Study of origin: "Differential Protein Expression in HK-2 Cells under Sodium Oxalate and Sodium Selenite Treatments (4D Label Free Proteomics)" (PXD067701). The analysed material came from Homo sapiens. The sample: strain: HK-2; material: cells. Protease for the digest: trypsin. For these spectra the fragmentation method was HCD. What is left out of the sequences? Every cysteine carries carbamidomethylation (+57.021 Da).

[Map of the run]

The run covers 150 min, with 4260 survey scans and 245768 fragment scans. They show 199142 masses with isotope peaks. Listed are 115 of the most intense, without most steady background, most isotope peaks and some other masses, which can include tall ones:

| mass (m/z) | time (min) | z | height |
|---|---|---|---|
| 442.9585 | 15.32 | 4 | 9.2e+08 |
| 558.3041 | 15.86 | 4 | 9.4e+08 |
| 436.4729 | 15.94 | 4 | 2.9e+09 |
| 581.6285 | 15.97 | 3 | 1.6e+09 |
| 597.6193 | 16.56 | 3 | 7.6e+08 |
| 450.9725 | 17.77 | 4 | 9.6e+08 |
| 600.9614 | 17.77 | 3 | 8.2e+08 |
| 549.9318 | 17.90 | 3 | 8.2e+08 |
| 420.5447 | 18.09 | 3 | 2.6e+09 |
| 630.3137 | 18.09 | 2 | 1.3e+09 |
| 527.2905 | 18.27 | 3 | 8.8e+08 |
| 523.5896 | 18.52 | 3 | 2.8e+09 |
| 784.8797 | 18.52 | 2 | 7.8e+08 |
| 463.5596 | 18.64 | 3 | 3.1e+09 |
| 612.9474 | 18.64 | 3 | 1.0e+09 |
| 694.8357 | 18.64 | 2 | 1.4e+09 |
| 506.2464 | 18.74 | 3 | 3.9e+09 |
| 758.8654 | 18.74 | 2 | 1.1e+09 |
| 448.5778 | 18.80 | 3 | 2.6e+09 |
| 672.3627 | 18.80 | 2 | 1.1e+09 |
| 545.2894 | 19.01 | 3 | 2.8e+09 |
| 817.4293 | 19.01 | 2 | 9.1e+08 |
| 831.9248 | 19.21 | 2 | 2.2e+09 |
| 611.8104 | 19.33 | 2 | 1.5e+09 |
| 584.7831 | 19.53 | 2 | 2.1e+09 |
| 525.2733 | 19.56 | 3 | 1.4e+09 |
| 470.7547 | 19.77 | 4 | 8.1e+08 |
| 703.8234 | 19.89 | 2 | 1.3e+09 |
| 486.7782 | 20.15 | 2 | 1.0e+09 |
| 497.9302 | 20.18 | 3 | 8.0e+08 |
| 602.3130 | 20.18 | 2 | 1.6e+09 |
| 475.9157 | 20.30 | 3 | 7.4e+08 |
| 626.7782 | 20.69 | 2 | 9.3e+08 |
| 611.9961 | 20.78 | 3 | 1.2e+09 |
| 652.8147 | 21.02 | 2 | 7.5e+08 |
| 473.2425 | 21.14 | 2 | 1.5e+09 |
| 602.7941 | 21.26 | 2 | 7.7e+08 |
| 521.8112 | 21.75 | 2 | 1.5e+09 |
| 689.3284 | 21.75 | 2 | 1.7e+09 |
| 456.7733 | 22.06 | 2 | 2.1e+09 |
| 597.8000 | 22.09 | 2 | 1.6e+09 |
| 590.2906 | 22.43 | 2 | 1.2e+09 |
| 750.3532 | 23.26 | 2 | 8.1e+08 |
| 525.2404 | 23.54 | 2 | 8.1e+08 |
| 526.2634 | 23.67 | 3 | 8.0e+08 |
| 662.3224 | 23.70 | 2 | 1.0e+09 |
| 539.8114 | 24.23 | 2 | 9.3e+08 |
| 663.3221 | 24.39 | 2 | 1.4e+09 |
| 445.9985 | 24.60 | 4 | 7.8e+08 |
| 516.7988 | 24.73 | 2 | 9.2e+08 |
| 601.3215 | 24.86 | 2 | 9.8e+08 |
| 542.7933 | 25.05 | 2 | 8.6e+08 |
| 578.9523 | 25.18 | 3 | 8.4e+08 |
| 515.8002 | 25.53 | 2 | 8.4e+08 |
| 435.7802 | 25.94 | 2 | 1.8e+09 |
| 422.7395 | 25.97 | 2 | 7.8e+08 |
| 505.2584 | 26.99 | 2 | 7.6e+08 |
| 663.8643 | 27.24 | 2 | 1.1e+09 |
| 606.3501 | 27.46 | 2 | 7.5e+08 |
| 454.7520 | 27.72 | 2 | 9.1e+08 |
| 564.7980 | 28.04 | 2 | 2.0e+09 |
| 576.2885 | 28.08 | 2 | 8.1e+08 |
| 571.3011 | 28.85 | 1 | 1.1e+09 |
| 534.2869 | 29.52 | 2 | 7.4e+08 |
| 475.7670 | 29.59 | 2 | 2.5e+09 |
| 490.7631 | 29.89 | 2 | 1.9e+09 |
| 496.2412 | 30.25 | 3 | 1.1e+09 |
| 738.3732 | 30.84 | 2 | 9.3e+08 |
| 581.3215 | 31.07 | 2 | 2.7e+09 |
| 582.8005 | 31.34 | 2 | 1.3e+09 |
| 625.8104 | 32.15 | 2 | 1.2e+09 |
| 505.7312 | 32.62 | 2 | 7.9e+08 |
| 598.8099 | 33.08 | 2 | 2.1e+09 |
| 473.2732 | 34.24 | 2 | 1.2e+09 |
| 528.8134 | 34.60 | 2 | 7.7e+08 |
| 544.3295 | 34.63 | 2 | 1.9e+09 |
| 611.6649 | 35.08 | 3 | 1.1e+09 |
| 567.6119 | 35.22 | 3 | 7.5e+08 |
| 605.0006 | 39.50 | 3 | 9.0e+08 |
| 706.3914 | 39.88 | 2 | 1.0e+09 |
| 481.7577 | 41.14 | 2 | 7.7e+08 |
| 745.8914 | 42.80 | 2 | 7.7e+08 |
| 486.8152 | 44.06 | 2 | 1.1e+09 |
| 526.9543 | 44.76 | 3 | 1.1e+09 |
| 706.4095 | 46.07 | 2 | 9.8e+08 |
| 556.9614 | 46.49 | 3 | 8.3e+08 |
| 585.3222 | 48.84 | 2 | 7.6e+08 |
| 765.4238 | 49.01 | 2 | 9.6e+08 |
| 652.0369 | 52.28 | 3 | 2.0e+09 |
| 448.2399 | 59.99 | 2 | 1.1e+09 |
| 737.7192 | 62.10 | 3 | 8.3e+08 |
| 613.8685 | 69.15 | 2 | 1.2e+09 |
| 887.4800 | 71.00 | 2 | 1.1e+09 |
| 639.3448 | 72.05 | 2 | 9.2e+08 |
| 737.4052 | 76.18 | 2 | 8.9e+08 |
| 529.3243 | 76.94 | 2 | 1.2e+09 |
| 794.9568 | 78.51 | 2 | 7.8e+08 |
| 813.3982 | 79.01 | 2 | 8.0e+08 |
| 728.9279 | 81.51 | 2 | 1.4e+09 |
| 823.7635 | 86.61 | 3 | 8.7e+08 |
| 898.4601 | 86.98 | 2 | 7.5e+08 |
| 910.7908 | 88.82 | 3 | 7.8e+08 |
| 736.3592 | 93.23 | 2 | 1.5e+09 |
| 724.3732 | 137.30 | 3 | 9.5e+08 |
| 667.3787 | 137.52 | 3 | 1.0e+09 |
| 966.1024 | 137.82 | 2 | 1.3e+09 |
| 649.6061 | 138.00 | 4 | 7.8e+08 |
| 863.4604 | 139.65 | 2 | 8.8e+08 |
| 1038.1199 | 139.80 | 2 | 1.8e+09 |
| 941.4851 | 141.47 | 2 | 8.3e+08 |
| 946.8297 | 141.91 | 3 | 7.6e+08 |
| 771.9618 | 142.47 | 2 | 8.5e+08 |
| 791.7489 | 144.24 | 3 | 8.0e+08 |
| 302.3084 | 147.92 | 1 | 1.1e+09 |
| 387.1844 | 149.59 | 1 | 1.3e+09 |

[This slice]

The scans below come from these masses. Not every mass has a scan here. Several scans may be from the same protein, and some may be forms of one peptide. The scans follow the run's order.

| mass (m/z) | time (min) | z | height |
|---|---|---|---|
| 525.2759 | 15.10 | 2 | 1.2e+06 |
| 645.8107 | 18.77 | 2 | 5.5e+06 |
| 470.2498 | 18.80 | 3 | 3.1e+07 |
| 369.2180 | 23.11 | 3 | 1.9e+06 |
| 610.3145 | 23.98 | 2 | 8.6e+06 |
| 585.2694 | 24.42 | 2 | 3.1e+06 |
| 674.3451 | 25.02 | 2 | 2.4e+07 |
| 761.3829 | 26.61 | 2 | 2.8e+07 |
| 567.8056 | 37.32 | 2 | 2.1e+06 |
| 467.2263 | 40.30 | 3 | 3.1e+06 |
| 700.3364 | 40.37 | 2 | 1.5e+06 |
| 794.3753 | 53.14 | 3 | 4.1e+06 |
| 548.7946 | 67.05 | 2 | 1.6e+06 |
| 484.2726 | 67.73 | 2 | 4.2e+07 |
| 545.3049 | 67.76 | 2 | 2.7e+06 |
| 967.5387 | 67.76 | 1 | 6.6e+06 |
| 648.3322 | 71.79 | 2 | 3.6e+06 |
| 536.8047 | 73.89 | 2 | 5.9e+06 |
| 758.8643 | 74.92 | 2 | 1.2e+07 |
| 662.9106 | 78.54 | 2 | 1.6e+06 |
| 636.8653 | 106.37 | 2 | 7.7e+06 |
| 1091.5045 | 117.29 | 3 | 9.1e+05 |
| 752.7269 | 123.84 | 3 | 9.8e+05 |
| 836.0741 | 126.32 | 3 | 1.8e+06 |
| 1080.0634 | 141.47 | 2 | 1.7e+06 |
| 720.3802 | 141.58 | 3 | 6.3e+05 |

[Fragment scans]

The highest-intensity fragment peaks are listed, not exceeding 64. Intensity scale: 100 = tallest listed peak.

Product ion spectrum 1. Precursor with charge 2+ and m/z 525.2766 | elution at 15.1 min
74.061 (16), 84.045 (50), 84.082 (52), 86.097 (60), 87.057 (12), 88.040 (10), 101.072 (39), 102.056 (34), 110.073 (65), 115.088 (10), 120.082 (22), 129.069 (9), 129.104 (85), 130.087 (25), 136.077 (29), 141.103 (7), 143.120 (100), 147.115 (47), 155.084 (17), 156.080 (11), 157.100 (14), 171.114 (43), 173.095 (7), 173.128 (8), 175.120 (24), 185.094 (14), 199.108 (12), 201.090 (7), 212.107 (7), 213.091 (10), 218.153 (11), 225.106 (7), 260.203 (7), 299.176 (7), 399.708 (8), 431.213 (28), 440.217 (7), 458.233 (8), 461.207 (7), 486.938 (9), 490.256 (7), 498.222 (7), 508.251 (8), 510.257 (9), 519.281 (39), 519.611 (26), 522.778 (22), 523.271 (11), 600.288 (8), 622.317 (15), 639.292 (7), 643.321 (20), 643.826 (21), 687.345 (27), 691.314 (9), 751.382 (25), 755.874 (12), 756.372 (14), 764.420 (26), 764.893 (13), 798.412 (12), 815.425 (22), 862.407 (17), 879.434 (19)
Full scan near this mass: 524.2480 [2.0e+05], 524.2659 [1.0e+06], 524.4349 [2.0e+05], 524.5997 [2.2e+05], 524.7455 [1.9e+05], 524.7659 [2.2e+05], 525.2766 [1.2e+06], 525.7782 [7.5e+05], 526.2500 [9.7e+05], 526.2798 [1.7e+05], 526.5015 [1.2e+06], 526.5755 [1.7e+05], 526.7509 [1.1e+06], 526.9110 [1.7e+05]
Fragment assignments: no assignments
Best hit: unassigned

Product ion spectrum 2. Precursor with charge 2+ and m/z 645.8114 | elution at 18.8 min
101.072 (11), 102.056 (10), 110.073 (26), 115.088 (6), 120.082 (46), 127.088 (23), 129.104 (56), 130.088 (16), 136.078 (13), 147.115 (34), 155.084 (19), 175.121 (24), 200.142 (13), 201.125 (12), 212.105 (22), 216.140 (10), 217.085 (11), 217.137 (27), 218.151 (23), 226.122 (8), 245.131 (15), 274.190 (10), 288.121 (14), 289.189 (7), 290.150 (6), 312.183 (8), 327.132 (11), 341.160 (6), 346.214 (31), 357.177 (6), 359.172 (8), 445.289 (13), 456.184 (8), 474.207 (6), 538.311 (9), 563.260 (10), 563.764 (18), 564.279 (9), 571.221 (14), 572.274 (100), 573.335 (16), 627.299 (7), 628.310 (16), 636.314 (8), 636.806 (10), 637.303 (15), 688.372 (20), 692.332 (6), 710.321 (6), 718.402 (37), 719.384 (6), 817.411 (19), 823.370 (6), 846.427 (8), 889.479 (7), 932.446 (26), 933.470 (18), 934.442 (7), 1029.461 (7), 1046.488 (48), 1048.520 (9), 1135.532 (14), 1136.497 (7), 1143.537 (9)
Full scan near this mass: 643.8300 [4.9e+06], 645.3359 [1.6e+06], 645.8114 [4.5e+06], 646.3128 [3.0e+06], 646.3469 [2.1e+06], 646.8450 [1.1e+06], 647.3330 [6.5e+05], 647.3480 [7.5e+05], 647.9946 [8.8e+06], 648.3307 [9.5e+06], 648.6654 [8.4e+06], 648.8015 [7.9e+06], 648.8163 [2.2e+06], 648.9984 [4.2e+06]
Fragment assignments:
147.115,y1
218.151,y2
289.189,y3
346.214,y4
445.289,y5
573.335,y6
688.372,y7
817.411,y8
932.446,y9
1046.488,y10
1143.537,y11
572.274,y11^2
245.131,b2
359.172,b3
474.207,b4
129.104,y1-18
130.088,y1-17
200.142,y2-18
201.125,y2-17
1029.461,y10-17
563.260,y11-18^2
563.764,y11-17^2
341.160,b3-18
456.184,b4-18
217.137,a2
636.806,p-18^2
637.303,p-17^2
212.105,int(PN)
327.132,int(PND)
101.072,Imm-Q
102.056,Imm-E
120.082,Imm-F
Best hit: FPNDEDQVGAAK (secure)
Protein: Prolyl 4-hydroxylase subunit alpha-1 (P4HA1, P13674)

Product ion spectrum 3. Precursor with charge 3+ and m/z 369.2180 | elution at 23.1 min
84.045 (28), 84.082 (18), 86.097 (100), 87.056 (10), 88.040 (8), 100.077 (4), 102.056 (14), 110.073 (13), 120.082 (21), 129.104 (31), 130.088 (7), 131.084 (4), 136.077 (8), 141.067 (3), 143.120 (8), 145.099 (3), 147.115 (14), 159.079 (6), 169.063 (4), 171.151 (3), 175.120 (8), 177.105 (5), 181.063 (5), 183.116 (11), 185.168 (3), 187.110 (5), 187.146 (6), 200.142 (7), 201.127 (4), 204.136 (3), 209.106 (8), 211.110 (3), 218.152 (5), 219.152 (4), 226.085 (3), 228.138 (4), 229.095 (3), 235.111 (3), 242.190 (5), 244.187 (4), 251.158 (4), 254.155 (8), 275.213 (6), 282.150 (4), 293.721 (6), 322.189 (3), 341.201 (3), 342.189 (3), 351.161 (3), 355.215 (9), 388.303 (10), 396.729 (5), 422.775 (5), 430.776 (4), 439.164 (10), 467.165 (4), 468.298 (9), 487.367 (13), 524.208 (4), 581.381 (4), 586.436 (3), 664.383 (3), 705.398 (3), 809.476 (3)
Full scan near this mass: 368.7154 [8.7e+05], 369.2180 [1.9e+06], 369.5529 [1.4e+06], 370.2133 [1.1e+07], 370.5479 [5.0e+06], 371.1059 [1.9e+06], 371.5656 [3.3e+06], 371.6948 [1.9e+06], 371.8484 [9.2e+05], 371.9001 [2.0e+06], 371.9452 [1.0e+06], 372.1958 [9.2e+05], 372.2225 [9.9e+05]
Fragment assignments:
147.115,y1
275.213,y2
487.367,y4
244.187,y4^2
586.436,y5
293.721,y5^2
129.104,y1-18
130.088,y1-17
422.775,y7-18^2
226.085,b2-18
102.056,a1
84.045,Imm-E-18
84.082,Imm-K-17
86.097,Imm-L/I
87.056,Imm-N
120.082,Imm-F
Best hit: ENEFVVLKK (favoured)
Protein: Keratin, type II cytoskeletal 7 (KRT7, P08729) (or a close relative), if the peptide is right

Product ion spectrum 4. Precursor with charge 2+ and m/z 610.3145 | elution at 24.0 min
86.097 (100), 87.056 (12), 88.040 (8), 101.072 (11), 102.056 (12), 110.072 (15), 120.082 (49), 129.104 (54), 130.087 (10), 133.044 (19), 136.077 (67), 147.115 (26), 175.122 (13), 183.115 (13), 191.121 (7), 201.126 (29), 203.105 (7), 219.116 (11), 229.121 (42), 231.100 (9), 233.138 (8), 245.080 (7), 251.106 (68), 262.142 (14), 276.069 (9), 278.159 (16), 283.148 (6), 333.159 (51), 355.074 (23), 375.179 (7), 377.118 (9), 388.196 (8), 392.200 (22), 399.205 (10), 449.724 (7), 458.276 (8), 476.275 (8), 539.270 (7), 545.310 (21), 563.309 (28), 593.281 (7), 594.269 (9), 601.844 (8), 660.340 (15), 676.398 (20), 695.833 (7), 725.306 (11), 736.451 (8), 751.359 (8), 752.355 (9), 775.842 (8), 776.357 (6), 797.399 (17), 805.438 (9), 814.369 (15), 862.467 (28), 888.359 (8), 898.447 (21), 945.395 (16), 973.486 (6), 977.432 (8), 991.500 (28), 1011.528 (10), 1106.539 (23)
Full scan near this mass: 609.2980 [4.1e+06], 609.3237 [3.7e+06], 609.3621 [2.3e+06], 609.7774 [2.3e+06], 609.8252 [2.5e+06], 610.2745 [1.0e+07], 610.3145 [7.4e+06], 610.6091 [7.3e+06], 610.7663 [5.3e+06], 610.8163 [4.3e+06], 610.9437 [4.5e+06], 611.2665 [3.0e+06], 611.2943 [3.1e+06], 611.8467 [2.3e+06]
Fragment assignments:
147.115,y1
262.142,y2
476.275,y4
563.309,y5
676.398,y6
805.438,y7
862.467,y8
991.500,y9
1106.539,y10
229.121,b2
129.104,y1-18
130.087,y1-17
545.310,y5-18
973.486,y9-18
201.126,a2
86.097,Imm-L/I
88.040,Imm-D
102.056,Imm-E
Best hit: LDEGEISTIDK (secure)
Protein: Prolyl 4-hydroxylase subunit alpha-1 (P4HA1, P13674)

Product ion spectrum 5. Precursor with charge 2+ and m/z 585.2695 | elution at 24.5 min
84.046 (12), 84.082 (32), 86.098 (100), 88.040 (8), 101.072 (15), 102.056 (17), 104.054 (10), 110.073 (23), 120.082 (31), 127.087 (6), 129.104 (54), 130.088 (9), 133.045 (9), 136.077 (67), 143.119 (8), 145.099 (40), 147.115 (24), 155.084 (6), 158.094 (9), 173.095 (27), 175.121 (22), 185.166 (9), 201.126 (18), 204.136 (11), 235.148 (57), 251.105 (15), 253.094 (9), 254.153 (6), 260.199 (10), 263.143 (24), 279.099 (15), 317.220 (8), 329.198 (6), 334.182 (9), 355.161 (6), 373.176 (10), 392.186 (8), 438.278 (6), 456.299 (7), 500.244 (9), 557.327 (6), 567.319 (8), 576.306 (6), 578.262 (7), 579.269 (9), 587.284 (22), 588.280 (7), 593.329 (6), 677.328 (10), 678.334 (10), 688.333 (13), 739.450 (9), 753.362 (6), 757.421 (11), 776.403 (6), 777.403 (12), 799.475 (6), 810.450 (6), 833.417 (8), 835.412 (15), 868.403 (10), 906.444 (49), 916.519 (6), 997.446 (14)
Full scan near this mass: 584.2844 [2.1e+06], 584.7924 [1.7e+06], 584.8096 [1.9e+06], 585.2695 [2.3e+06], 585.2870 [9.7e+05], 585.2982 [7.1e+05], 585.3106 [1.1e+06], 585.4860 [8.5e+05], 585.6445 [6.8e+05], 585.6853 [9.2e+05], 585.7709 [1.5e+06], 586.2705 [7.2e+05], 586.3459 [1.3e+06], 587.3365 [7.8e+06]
Fragment assignments:
147.115,y1
204.136,y2
317.220,y3
593.329,y5
753.362,y6
868.403,y7
997.446,y8
173.095,b2
129.104,y1-18
130.088,y1-17
576.306,y5-17
155.084,b2-18
145.099,a2
84.046,Imm-E-18
84.082,Imm-K-17
86.098,Imm-L/I
88.040,Imm-D
102.056,Imm-E
120.082,Imm-F
133.045,Imm-C(cam)
Best hit: TAEDCFELGK (secure)
Protein: Prolyl 4-hydroxylase subunit alpha-1 (P4HA1, P13674)

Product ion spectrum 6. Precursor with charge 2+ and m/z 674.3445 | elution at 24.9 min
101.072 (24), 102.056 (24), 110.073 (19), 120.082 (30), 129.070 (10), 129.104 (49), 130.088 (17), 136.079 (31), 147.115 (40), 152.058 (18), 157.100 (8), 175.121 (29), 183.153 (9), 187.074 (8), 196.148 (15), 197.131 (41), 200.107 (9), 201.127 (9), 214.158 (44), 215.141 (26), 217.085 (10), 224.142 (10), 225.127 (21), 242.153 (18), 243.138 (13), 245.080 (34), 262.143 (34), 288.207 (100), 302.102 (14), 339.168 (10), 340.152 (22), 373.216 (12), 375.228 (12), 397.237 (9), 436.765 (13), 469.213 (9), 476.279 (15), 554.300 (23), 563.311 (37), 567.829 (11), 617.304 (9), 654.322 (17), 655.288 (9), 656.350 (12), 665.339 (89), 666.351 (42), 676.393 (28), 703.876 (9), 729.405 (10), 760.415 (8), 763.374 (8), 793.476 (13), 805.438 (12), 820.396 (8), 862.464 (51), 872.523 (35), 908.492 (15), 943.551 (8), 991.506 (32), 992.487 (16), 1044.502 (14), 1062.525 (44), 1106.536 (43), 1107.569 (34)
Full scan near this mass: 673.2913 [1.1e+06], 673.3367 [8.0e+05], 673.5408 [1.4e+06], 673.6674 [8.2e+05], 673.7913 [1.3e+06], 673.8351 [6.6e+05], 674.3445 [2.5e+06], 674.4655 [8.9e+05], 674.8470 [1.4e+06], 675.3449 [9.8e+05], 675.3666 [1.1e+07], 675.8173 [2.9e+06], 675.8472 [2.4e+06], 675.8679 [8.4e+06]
Relative to scan 4, the neutral mass is about 128.06 Da heavier. Recurring here: scan 4's y2, y4, y5, y6, y7, y8, y9 and y10.
Fragment assignments:
147.115,y1
262.143,y2
375.228,y3
476.279,y4
563.311,y5
676.393,y6
805.438,y7
862.464,y8
991.506,y9
1106.536,y10
242.153,b2
129.104,y1-18
130.088,y1-17
224.142,b2-18
225.127,b2-17
339.168,b3-18
340.152,b3-17
101.072,a1
214.158,a2
665.339,p-18^2
302.102,int(DEG)
102.056,Imm-E
Best hit: QLDEGEISTIDK (secure)
Protein: Prolyl 4-hydroxylase subunit alpha-1 (P4HA1, P13674)

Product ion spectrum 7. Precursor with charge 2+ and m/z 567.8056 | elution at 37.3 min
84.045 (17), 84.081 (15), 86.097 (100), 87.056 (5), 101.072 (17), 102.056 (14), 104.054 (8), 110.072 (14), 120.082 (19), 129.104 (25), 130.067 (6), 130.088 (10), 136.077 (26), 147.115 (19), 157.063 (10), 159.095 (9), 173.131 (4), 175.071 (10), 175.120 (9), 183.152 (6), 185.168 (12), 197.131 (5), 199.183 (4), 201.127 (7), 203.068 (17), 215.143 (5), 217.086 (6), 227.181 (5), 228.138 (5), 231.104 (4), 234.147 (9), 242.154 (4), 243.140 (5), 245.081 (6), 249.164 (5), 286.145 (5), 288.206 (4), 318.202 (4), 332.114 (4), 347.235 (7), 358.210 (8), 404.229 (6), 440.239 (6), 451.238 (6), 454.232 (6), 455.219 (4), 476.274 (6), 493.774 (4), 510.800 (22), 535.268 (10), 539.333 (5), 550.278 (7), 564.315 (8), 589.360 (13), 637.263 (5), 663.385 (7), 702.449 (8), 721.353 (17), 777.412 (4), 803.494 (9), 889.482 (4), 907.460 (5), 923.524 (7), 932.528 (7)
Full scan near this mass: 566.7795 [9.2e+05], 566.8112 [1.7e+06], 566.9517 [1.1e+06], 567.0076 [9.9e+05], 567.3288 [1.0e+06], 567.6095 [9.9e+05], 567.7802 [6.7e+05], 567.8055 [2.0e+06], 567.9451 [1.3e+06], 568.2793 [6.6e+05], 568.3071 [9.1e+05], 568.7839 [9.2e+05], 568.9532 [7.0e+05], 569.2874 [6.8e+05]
Fragment assignments:
147.115,y1
234.147,y2
347.235,y3
476.274,y4
589.360,y5
702.449,y6
803.494,y7
932.528,y8
203.068,b2
332.114,b3
129.104,y1-18
130.088,y1-17
175.071,a2
84.045,Imm-E-18
84.081,Imm-K-17
86.097,Imm-L/I
102.056,Imm-E
Best hit: SDETLLEISK (secure)
Protein: Hexokinase-2 (HK2, P52789)

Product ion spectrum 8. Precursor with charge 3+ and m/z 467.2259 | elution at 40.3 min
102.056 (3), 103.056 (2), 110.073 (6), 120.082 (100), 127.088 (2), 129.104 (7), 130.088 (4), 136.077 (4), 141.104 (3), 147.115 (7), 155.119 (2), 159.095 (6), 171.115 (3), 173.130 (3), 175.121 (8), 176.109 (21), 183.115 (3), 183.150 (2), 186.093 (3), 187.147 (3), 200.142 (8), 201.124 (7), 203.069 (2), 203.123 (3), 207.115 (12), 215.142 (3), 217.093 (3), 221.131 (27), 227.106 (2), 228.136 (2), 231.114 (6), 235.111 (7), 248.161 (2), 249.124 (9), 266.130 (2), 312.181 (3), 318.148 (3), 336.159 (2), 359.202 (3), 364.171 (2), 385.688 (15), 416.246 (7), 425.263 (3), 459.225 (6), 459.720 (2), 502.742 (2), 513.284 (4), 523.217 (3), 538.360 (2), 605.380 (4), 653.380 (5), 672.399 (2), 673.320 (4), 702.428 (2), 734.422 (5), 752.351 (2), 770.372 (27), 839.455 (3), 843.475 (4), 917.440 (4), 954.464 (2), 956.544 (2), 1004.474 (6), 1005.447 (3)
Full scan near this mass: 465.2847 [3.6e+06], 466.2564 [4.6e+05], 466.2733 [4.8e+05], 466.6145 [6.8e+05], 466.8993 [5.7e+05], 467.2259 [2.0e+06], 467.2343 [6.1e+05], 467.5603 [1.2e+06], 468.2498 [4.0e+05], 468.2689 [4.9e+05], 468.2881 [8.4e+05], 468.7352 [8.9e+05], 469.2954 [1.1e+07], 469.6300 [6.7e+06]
Fragment assignments:
147.115,y1
248.161,y2
513.284,y4
673.320,y5
770.372,y6
385.688,y6^2
917.440,y7
459.225,y7^2
1004.474,y8
502.742,y8^2
249.124,b2
129.104,y1-18
130.088,y1-17
359.202,y3-17
752.351,y6-18
231.114,b2-18
221.131,a2
207.115,int(FS-28)
235.111,int(FS)
266.130,int(HQ)
318.148,int(TFS-18)
336.159,int(TFS)
523.217,int(PCHQ)
110.073,Imm-H
120.082,Imm-F
Best hit: FTFSFPCHQTK (secure)
Protein: Hexokinase-2 (HK2, P52789)

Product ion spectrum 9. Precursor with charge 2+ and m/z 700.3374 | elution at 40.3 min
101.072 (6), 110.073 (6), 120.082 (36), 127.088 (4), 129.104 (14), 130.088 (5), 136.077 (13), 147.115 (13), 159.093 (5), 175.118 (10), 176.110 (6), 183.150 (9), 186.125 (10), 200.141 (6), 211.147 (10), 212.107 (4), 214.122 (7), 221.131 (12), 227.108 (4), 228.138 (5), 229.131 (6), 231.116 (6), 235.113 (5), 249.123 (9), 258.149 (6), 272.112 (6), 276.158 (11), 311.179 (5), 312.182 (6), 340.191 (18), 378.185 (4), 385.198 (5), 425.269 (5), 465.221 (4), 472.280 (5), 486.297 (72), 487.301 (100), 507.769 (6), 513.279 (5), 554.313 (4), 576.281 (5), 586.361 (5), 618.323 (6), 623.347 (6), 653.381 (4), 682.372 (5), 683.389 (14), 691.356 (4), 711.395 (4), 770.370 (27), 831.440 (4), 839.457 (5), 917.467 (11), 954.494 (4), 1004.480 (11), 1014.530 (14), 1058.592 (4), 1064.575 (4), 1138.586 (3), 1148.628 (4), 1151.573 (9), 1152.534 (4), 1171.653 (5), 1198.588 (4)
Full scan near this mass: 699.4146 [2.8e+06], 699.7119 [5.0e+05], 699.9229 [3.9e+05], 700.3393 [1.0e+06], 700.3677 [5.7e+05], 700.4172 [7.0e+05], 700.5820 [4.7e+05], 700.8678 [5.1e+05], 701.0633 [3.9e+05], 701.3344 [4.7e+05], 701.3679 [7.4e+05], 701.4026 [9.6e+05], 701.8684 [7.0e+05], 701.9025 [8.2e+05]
Same neutral mass as scan 8, in a different charge state and at about the same time. Shared peaks include scan 8's b2, y1, y4, y6 and y8.
Fragment assignments:
147.115,y1
513.279,y4
770.370,y6
1004.480,y8
576.281,y9^2
249.123,b2
129.104,y1-18
130.088,y1-17
231.116,b2-18
378.185,b3-18
465.221,b4-18
221.131,a2
101.072,Imm-Q
110.073,Imm-H
120.082,Imm-F
Best hit: FTFSFPCHQTK (secure)
Protein: Hexokinase-2 (HK2, P52789)

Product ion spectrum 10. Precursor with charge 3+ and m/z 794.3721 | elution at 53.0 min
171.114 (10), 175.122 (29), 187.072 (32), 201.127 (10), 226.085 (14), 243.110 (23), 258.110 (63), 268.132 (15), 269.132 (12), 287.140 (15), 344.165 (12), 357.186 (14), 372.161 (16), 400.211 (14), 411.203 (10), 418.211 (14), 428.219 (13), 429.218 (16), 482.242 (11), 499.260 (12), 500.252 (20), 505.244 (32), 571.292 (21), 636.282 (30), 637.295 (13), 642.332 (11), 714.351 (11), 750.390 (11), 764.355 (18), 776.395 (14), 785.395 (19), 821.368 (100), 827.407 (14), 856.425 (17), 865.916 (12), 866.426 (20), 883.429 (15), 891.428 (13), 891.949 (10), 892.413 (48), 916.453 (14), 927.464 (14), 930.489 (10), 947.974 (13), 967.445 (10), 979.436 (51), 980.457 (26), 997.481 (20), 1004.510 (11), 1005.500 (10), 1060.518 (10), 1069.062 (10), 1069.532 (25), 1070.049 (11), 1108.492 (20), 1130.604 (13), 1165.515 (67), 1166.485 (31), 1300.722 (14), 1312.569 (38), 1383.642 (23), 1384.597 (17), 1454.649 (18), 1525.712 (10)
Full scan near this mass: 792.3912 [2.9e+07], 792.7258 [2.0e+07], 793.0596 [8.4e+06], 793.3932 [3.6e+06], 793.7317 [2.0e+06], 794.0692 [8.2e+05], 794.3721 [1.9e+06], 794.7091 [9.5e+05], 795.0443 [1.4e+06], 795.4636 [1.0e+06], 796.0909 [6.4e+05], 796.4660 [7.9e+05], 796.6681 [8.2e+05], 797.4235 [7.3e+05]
Fragment assignments:
175.122,y1
418.211,y3
505.244,y4
636.282,y5
764.355,y6
821.368,y7
892.413,y8
979.436,y9
1108.492,y10
1165.515,y11
1312.569,y12
1454.649,y14
1525.712,y15
187.072,b2
258.110,b3
357.186,b4
428.219,b5
499.260,b6
714.351,b9
785.395,b10
856.425,b11
927.464,b12
1069.532,b14
287.140,y2-17
Best hit: GEAVAASGAAAAAAFGESAGQMSNER (secure)
Protein: Protein FAM177A1 (FAM177A1, Q8N128)

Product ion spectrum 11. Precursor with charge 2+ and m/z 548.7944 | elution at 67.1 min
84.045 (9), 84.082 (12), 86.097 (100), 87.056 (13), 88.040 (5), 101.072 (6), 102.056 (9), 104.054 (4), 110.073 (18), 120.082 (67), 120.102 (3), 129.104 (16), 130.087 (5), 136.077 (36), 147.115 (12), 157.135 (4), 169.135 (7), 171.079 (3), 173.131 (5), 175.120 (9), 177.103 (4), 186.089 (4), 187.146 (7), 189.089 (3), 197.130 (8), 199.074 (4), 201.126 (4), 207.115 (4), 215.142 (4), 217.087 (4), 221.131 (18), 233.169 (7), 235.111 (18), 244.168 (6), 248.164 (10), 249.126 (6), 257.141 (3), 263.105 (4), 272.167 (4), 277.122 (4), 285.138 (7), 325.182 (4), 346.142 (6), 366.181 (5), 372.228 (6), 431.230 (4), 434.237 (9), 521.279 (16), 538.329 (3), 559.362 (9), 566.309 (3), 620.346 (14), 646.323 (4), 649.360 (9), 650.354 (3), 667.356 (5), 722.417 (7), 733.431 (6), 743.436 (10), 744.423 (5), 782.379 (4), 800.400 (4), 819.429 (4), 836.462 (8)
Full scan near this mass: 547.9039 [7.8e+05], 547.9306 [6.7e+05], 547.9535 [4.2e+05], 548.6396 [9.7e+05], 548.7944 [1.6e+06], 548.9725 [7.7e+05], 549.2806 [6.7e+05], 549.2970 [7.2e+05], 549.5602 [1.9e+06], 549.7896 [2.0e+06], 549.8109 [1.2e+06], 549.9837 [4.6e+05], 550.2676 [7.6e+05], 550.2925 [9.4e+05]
Fragment assignments:
147.115,y1
248.164,y2
521.279,y4
620.346,y5
733.431,y6
217.087,b2
129.104,y1-18
130.087,y1-17
199.074,b2-18
346.142,b3-18
102.056,a1
189.089,a2
207.115,int(SF-28)
235.111,int(SF)
84.045,Imm-E-18
84.082,Imm-K-17
86.097,Imm-L/I
120.082,Imm-F
Best hit: ESFLVSWTK (probable)
Protein: Hexokinase-2 (HK2, P52789)

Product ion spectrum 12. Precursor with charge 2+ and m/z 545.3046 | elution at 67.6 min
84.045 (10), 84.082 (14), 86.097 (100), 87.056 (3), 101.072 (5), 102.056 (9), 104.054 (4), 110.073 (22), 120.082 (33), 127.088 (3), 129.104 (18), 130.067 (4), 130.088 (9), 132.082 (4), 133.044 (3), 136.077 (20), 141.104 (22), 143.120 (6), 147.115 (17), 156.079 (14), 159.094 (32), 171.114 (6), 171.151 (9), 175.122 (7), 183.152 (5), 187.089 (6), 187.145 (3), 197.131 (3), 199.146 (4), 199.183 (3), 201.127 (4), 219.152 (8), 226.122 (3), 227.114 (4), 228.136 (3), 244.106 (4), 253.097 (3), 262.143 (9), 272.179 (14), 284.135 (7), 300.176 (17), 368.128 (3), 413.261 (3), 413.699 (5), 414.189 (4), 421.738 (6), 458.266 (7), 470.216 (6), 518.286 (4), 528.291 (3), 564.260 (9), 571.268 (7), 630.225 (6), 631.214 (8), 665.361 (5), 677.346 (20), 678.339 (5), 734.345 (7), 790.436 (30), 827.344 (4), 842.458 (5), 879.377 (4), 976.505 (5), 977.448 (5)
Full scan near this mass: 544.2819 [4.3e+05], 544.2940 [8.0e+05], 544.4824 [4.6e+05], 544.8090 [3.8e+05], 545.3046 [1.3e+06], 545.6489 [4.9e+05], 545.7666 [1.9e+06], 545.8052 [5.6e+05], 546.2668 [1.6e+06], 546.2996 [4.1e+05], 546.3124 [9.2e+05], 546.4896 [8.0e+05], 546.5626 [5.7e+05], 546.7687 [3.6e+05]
Fragment assignments:
175.122,y1
564.260,y5
677.346,y6
790.436,y7
976.505,y8
300.176,b2
413.261,b3
272.179,a2
86.097,Imm-L/I
133.044,Imm-C(cam)
159.094,Imm-W
Best hit: IWLLCTGAR (secure)
Protein: Small ribosomal subunit protein uS7 (RPS5, P46782)

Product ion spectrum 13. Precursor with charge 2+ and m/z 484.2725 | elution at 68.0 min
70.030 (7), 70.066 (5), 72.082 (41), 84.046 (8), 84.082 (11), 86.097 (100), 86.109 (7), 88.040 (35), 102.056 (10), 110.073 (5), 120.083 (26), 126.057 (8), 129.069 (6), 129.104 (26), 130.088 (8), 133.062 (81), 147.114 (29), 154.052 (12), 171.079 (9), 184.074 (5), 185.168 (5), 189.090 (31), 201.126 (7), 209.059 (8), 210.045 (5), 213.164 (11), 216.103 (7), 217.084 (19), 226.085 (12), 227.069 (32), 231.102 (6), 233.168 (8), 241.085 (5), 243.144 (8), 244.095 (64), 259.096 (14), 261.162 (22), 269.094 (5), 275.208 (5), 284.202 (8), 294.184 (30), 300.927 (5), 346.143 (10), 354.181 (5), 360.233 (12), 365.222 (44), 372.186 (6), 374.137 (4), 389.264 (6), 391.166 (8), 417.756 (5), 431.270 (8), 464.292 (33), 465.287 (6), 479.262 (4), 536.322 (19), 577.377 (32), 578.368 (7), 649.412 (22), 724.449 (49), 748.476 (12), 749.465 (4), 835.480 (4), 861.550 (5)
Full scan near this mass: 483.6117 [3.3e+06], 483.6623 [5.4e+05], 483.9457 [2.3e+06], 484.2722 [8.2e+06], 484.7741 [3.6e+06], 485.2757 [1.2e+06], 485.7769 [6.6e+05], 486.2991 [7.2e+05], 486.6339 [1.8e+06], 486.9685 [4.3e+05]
Fragment assignments:
147.114,y1
294.184,y2
365.222,y3
464.292,y4
577.377,y5
724.449,y6
244.095,b2
391.166,b3
129.104,y1-18
130.088,y1-17
835.480,y7-17
226.085,b2-18
227.069,b2-17
374.137,b3-17
88.040,a1
216.103,a2
185.168,int(LV-28)
213.164,int(LV)
233.168,int(FL-28)
261.162,int(FL)
284.202,int(LVA)
360.233,int(FLV)
431.270,int(FLVA)
72.082,Imm-V
84.046,Imm-Q-17
84.082,Imm-K-17
86.097,Imm-L/I
120.083,Imm-F
Best hit: DQFLVAFK (secure)
Protein: ATP synthase F(1) complex subunit gamma, mitochondrial (ATP5F1C, P36542)

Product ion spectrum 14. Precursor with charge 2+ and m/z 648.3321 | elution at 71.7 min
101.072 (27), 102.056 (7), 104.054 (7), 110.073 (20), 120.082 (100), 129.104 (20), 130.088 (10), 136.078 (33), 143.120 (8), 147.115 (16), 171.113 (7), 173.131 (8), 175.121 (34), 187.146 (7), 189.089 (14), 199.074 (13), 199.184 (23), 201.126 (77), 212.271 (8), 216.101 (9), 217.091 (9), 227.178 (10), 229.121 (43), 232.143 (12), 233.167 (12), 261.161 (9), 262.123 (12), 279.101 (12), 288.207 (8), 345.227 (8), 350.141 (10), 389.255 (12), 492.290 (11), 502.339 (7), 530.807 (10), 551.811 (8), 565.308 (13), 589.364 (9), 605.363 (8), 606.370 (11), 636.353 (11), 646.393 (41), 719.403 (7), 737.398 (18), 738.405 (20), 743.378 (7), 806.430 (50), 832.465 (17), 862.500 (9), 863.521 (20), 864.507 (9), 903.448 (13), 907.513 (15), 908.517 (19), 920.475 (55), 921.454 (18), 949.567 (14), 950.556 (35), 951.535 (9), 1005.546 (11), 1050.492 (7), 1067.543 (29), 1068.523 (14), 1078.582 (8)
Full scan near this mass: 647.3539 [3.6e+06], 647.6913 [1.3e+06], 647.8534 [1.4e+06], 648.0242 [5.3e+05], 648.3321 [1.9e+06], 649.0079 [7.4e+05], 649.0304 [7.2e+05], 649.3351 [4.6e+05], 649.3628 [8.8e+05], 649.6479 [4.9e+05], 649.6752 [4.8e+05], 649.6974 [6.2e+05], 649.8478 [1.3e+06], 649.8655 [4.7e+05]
Fragment assignments:
175.121,y1
288.207,y2
389.255,y3
502.339,y4
646.393,y6
806.430,y7
920.475,y8
1067.543,y9
229.121,b2
903.448,y8-17
201.126,a2
233.167,int(LF-28)
261.161,int(LF)
262.123,int(FN)
120.082,Imm-F
Best hit: DLFNCGSLTIR (secure)
Protein: 2-oxoisovalerate dehydrogenase subunit beta, mitochondrial (BCKDHB, P21953)

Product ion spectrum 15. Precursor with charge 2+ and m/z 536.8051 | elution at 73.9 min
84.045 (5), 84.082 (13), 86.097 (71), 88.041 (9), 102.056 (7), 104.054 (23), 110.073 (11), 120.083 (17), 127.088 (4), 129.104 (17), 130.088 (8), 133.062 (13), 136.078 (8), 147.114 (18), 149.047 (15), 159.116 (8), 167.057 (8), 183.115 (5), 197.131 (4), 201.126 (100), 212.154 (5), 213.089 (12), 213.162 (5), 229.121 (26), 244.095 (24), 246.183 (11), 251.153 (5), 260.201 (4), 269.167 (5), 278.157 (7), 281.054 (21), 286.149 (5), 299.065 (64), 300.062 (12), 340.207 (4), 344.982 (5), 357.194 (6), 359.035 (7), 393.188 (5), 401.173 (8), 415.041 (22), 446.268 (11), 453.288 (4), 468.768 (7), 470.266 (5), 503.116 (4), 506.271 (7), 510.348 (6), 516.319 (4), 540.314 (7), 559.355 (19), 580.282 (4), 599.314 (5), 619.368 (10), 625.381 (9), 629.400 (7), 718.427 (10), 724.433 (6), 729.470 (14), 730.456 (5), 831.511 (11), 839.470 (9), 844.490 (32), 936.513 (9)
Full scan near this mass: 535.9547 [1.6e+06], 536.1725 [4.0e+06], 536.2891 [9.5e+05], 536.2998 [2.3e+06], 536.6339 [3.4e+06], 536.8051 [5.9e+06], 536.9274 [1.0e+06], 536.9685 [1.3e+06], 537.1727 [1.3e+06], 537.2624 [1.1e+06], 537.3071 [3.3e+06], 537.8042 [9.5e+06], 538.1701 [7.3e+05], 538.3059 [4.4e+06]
Fragment assignments:
147.114,y1
246.183,y2
446.268,y4
559.355,y5
729.470,y7
844.490,y8
229.121,b2
401.173,b4
129.104,y1-18
130.088,y1-17
88.041,a1
201.126,a2
84.045,Imm-E-18
84.082,Imm-K-17
86.097,Imm-L/I
102.056,Imm-E
Best hit: DLDGIIAEVK (secure)
Protein: Keratin, type II cytoskeletal 7 (KRT7, P08729) (or a close relative)

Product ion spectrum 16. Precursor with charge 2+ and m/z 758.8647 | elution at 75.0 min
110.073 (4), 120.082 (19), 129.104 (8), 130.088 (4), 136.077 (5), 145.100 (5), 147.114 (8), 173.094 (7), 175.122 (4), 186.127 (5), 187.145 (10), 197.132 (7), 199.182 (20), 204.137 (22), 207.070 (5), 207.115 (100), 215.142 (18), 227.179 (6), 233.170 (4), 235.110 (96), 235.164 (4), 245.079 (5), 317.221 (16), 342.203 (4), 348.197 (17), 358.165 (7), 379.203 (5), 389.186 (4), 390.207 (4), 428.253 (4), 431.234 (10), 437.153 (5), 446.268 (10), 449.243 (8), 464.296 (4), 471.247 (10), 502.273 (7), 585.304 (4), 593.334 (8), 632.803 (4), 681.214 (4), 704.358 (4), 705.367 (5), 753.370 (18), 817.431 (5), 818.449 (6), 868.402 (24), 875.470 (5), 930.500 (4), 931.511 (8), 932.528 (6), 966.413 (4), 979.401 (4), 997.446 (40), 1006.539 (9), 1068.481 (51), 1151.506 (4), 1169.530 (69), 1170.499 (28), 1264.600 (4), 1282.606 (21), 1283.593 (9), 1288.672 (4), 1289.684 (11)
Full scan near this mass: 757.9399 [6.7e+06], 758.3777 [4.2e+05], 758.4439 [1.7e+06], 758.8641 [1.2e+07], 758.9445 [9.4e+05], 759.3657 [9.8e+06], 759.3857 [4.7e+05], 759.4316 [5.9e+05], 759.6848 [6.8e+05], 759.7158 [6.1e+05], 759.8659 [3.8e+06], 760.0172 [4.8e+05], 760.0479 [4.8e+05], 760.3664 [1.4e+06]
Compared with scan 5, the neutral mass is about 347.19 Da heavier. The peaks in common include that scan's y1, y2, y3, y5, y6, y7 and y8.
Fragment assignments:
147.114,y1
204.137,y2
317.221,y3
446.268,y4
593.334,y5
753.370,y6
868.402,y7
997.446,y8
1068.481,y9
1169.530,y10
1282.606,y11
235.110,b2
348.197,b3
449.243,b4
129.104,y1-18
130.088,y1-17
186.127,y2-18
428.253,y4-18
1151.506,y10-18
1264.600,y11-18
632.803,y11-18^2
431.234,b4-18
502.273,b5-18
207.115,a2
145.100,int(TA-28)
173.094,int(TA)
187.145,int(LT-28)
197.132,int(LT-18)
215.142,int(LT)
245.079,int(ED)
390.207,int(FEL)
437.153,int(CFE)
120.082,Imm-F
Best hit: SFLTAEDCFELGK (secure)
Protein: Prolyl 4-hydroxylase subunit alpha-1 (P4HA1, P13674)

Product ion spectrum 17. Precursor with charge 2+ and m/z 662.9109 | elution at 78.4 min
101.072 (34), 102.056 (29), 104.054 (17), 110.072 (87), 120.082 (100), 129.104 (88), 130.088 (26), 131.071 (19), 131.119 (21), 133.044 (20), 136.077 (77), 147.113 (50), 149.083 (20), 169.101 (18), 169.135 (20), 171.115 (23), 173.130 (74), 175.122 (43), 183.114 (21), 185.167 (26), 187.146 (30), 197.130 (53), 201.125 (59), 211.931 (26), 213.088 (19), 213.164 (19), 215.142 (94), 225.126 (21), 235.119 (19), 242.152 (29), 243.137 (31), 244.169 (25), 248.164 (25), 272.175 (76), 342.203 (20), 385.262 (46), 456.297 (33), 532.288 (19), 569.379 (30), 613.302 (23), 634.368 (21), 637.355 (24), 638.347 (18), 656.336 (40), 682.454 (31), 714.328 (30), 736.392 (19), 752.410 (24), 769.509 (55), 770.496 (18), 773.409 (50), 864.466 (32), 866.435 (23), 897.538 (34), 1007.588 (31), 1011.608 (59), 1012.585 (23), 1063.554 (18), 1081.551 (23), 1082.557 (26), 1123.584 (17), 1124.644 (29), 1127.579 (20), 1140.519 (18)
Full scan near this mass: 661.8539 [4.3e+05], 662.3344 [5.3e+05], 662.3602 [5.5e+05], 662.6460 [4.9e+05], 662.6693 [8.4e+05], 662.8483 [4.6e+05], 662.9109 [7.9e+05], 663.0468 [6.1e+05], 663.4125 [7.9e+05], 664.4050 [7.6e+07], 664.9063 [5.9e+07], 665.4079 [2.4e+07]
Fragment assignments:
175.122,y1
385.262,y3
456.297,y4
569.379,y5
682.454,y6
769.509,y7
897.538,y8
1011.608,y9
201.125,b2
183.114,b2-18
173.130,a2
101.072,Imm-Q
Best hit: VTINQSLLAPLR (secure)
Protein: Keratin, type II cytoskeletal 7 (KRT7, P08729) (or a close relative)

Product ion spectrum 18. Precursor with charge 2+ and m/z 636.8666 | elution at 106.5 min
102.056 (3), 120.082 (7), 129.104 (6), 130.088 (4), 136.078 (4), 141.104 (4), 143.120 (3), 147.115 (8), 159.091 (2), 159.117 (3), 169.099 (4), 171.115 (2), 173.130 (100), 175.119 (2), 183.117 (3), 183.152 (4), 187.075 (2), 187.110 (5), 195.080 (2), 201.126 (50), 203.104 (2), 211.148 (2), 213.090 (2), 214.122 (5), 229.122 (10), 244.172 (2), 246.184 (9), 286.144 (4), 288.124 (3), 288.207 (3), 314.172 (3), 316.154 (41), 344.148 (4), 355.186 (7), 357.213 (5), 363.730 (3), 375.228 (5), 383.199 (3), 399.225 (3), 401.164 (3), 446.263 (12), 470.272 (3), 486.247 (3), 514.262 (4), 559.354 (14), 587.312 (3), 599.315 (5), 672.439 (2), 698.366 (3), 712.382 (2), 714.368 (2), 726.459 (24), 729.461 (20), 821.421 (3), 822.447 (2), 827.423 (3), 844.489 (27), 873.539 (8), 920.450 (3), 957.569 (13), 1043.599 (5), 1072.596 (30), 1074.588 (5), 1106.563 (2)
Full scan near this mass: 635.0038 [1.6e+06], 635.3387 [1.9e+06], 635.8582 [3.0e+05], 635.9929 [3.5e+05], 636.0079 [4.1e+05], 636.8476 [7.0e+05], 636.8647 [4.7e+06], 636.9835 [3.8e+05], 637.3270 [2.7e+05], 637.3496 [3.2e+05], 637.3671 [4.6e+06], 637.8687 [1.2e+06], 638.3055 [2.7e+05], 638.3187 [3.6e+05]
Relative to scan 15, the neutral mass is about 200.12 Da heavier. The peaks in common include scan 15's y1, y2, y4, y5, y7 and y8.
Fragment assignments:
147.115,y1
246.184,y2
375.228,y3
446.263,y4
559.354,y5
672.439,y6
729.461,y7
844.489,y8
957.569,y9
1072.596,y10
201.126,b2
316.154,b3
714.368,b7
129.104,y1-18
130.088,y1-17
357.213,y3-18
183.117,b2-18
173.130,a2
143.120,int(GI-28)
171.115,int(GI)
229.122,int(LD)
286.144,int(LDG)
314.172,int(IAE)
344.148,int(DLD)
399.225,int(LDGI)
102.056,Imm-E
Best hit: SLDLDGIIAEVK (secure)
Protein: Keratin, type II cytoskeletal 7 (KRT7, P08729) (or a close relative)

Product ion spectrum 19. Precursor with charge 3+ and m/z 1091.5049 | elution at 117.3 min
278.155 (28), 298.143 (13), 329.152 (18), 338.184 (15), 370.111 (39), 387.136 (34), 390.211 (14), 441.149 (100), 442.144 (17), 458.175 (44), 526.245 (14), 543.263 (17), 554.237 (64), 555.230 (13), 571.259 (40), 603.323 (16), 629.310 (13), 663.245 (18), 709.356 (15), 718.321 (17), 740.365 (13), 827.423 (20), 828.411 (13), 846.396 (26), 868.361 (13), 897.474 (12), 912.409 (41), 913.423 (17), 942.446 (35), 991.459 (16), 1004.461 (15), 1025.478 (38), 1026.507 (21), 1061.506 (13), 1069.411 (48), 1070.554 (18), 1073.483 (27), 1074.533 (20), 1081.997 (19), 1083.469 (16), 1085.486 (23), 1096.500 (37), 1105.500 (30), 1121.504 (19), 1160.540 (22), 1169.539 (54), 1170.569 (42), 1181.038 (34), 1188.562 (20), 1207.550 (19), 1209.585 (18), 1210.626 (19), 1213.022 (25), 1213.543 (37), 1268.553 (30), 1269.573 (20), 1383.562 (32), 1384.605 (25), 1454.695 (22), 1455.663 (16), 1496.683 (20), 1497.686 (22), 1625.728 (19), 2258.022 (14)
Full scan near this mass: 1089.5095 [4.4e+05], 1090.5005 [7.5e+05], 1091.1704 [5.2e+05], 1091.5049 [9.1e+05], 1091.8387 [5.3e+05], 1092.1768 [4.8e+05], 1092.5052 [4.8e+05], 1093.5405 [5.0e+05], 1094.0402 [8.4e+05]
Fragment assignments:
338.184,y2
1025.478,y8
1096.500,y9
1209.585,y10
1454.695,y13
897.474,b7
1026.507,b8
1085.486,p-17^3
Best hit: LIYEHLQQ[Deamidated]YSYSCMGGMLAICDVAEYR isolated at M+1 (favoured) or LIYEHLQ[Deamidated]QYSYSCMGGMLAICDVAEYR isolated at M+1 (outside chance)
Protein: Exocyst complex component 5 (EXOC5, O00471), if the peptide is right

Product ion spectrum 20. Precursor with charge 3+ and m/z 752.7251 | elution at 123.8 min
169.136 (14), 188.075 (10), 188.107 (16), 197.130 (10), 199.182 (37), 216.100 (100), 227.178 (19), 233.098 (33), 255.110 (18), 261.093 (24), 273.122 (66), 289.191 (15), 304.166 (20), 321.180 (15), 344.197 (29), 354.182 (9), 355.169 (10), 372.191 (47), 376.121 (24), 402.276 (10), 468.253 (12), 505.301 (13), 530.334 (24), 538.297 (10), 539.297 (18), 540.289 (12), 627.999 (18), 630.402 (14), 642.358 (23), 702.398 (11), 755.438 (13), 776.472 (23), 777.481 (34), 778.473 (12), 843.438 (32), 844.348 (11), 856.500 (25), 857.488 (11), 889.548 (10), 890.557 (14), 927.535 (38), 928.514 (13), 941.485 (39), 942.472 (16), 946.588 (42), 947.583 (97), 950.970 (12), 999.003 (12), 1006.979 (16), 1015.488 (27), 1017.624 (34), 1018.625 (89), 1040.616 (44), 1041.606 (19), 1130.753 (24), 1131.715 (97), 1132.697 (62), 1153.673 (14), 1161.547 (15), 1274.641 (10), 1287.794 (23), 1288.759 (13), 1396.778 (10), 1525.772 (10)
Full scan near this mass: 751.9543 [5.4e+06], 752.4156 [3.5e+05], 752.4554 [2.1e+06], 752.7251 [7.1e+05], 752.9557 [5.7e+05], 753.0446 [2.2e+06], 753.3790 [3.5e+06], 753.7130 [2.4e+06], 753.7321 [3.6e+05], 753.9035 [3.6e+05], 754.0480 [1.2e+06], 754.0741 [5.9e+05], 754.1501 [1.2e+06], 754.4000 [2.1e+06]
Fragment assignments:
304.166,y2
1161.547,y9
1274.641,y10
1525.772,y12
950.970,y15^2
1015.488,y16^2
227.178,b2
942.472,y15-17^2
1006.979,y16-17^2
539.297,b9-18^2
199.182,a2
Best hit: LLEEFVNHIQELQIMDER (probable)
Protein: Exocyst complex component 5 (EXOC5, O00471)

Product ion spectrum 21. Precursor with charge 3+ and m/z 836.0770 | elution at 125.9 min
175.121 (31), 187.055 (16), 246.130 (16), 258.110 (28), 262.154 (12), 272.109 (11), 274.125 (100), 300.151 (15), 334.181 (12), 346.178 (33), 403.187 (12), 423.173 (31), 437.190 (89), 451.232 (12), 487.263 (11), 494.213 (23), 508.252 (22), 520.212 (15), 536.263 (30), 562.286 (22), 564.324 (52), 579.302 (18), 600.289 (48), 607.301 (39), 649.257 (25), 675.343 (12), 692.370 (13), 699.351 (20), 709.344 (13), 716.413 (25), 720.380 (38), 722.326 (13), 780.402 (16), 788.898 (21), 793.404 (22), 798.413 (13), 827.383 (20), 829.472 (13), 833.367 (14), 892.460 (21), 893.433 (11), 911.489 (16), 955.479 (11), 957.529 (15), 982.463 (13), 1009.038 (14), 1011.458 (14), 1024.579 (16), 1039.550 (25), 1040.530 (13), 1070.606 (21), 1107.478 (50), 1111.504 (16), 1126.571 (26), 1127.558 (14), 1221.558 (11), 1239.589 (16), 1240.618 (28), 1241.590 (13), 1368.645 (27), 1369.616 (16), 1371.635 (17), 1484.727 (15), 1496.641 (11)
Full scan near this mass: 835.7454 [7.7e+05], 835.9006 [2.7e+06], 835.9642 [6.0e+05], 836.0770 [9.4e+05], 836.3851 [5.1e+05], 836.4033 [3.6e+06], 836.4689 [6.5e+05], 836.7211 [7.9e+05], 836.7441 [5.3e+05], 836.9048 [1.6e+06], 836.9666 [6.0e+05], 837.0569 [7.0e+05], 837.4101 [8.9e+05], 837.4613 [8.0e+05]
Fragment assignments: no assignments
Best hit: none found

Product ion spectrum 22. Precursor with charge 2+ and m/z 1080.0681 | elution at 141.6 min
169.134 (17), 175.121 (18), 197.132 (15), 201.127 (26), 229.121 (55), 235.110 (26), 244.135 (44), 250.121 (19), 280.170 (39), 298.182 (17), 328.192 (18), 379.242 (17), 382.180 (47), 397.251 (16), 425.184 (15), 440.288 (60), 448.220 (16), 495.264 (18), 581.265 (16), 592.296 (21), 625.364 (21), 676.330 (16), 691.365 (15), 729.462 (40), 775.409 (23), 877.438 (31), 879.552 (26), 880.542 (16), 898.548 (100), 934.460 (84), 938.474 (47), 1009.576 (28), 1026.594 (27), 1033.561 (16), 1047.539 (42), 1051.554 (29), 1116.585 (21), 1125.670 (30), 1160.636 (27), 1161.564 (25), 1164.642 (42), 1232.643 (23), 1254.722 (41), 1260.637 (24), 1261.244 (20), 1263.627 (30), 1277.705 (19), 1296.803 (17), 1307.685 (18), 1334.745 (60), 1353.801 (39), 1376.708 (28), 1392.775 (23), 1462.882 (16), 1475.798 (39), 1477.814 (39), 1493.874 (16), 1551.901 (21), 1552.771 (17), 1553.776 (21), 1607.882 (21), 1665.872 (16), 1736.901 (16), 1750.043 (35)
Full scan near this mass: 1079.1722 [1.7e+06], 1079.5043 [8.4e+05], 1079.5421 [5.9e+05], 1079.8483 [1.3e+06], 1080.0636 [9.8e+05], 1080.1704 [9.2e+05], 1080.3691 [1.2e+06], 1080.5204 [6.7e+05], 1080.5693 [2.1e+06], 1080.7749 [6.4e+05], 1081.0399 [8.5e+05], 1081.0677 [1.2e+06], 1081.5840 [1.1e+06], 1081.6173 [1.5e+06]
Fragment assignments:
592.296,y5
691.365,y6
877.438,y8
934.460,y9
1047.539,y10
1160.636,y11
1307.685,y12
235.110,b2
382.180,b3
495.264,b4
Best hit: AYFILDEFLLGGEVQETSK (secure)
Protein: AP-1 complex subunit sigma-2 (AP1S2, P56377)

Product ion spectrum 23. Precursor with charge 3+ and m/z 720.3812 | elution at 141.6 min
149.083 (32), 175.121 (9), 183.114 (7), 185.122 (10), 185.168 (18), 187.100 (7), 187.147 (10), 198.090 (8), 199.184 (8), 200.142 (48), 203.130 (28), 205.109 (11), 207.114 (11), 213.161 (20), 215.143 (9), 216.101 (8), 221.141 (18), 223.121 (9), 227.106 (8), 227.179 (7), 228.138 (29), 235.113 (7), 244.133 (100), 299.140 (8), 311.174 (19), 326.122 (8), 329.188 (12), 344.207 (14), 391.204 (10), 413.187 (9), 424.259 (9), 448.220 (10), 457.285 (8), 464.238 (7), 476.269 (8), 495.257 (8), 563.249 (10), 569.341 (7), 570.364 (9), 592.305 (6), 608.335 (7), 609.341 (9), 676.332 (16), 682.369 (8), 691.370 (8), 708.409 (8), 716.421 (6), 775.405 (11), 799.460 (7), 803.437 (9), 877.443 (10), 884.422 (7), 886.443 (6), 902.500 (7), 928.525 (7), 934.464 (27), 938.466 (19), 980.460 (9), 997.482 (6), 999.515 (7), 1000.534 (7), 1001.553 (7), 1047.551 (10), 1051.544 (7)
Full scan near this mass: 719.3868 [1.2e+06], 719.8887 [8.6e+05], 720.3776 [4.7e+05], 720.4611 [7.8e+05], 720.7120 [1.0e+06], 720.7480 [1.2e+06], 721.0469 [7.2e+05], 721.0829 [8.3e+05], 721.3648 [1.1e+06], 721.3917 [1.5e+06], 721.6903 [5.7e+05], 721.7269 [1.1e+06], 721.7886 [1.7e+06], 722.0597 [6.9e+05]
The same neutral mass as scan 22, at another charge and at about the same time. Shared peaks include that scan's b2, b4, y5, y6, y8, y9 and y10.
Fragment assignments:
464.238,y4
592.305,y5
691.370,y6
877.443,y8
934.464,y9
1047.551,y10
235.113,b2
495.257,b4
999.515,b8
207.114,a2
Best hit: AYFILDEFLLGGEVQETSK (probable)
Protein: AP-1 complex subunit sigma-2 (AP1S2, P56377)

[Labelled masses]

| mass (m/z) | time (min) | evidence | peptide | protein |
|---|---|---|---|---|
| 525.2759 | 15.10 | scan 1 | unlabelled | - |
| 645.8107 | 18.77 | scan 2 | FPNDEDQVGAAK | P4HA1 |
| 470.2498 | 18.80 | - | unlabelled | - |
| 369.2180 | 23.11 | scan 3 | ENEFVVLKK (uncertain) | KRT7 (or a close relative), if the peptide is right |
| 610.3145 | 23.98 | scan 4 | LDEGEISTIDK | P4HA1 |
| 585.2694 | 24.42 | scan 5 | TAEDCFELGK | P4HA1 |
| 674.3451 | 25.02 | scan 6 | QLDEGEISTIDK | P4HA1 |
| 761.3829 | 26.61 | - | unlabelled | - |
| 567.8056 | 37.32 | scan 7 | SDETLLEISK | HK2 |
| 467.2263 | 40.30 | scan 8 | FTFSFPCHQTK | HK2 |
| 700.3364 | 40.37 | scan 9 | FTFSFPCHQTK | HK2 |
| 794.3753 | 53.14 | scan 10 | GEAVAASGAAAAAAFGESAGQMSNER | FAM177A1 |
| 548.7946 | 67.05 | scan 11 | ESFLVSWTK | HK2 |
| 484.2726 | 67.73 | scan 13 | DQFLVAFK | ATP5F1C |
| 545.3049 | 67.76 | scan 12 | IWLLCTGAR | RPS5 |
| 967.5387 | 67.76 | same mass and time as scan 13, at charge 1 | DQFLVAFK | ATP5F1C |
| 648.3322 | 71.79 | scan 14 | DLFNCGSLTIR | BCKDHB |
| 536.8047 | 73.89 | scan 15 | DLDGIIAEVK | KRT7 (or a close relative) |
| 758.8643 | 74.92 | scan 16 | SFLTAEDCFELGK | P4HA1 |
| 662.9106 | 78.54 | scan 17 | VTINQSLLAPLR | KRT7 (or a close relative) |
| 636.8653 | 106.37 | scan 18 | SLDLDGIIAEVK | KRT7 (or a close relative) |
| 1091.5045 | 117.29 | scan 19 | LIYEHLQQ[Deamidated]YSYSCMGGMLAICDVAEYR isolated at M+1 (uncertain) | EXOC5, if the peptide is right |
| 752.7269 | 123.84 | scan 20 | LLEEFVNHIQELQIMDER | EXOC5 |
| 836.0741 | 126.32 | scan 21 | unlabelled | - |
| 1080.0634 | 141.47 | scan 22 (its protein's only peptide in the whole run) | AYFILDEFLLGGEVQETSK | AP1S2 (rests on one peptide) |
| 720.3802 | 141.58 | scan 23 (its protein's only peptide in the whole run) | AYFILDEFLLGGEVQETSK | AP1S2 (rests on one peptide) |

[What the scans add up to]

- Scans 2, 4, 5, 6 and 16: 5 peptides of Prolyl 4-hydroxylase subunit alpha-1 (P4HA1, P13674). These scans cover residues 121-132, 160-172 and 193-204 of its 534 residues.
- Scans 7, 8, 9 and 11: 3 peptides of Hexokinase-2 (HK2, P52789). These scans cover residues 32-41, 152-162 and 165-173 of its 917 residues.
- Scans 15, 17 and 18: 3 peptides of Keratin, type II cytoskeletal 7 (KRT7, P08729). These scans cover residues 66-77 and 254-265 of its 469 residues. Scan 3 may belong here too.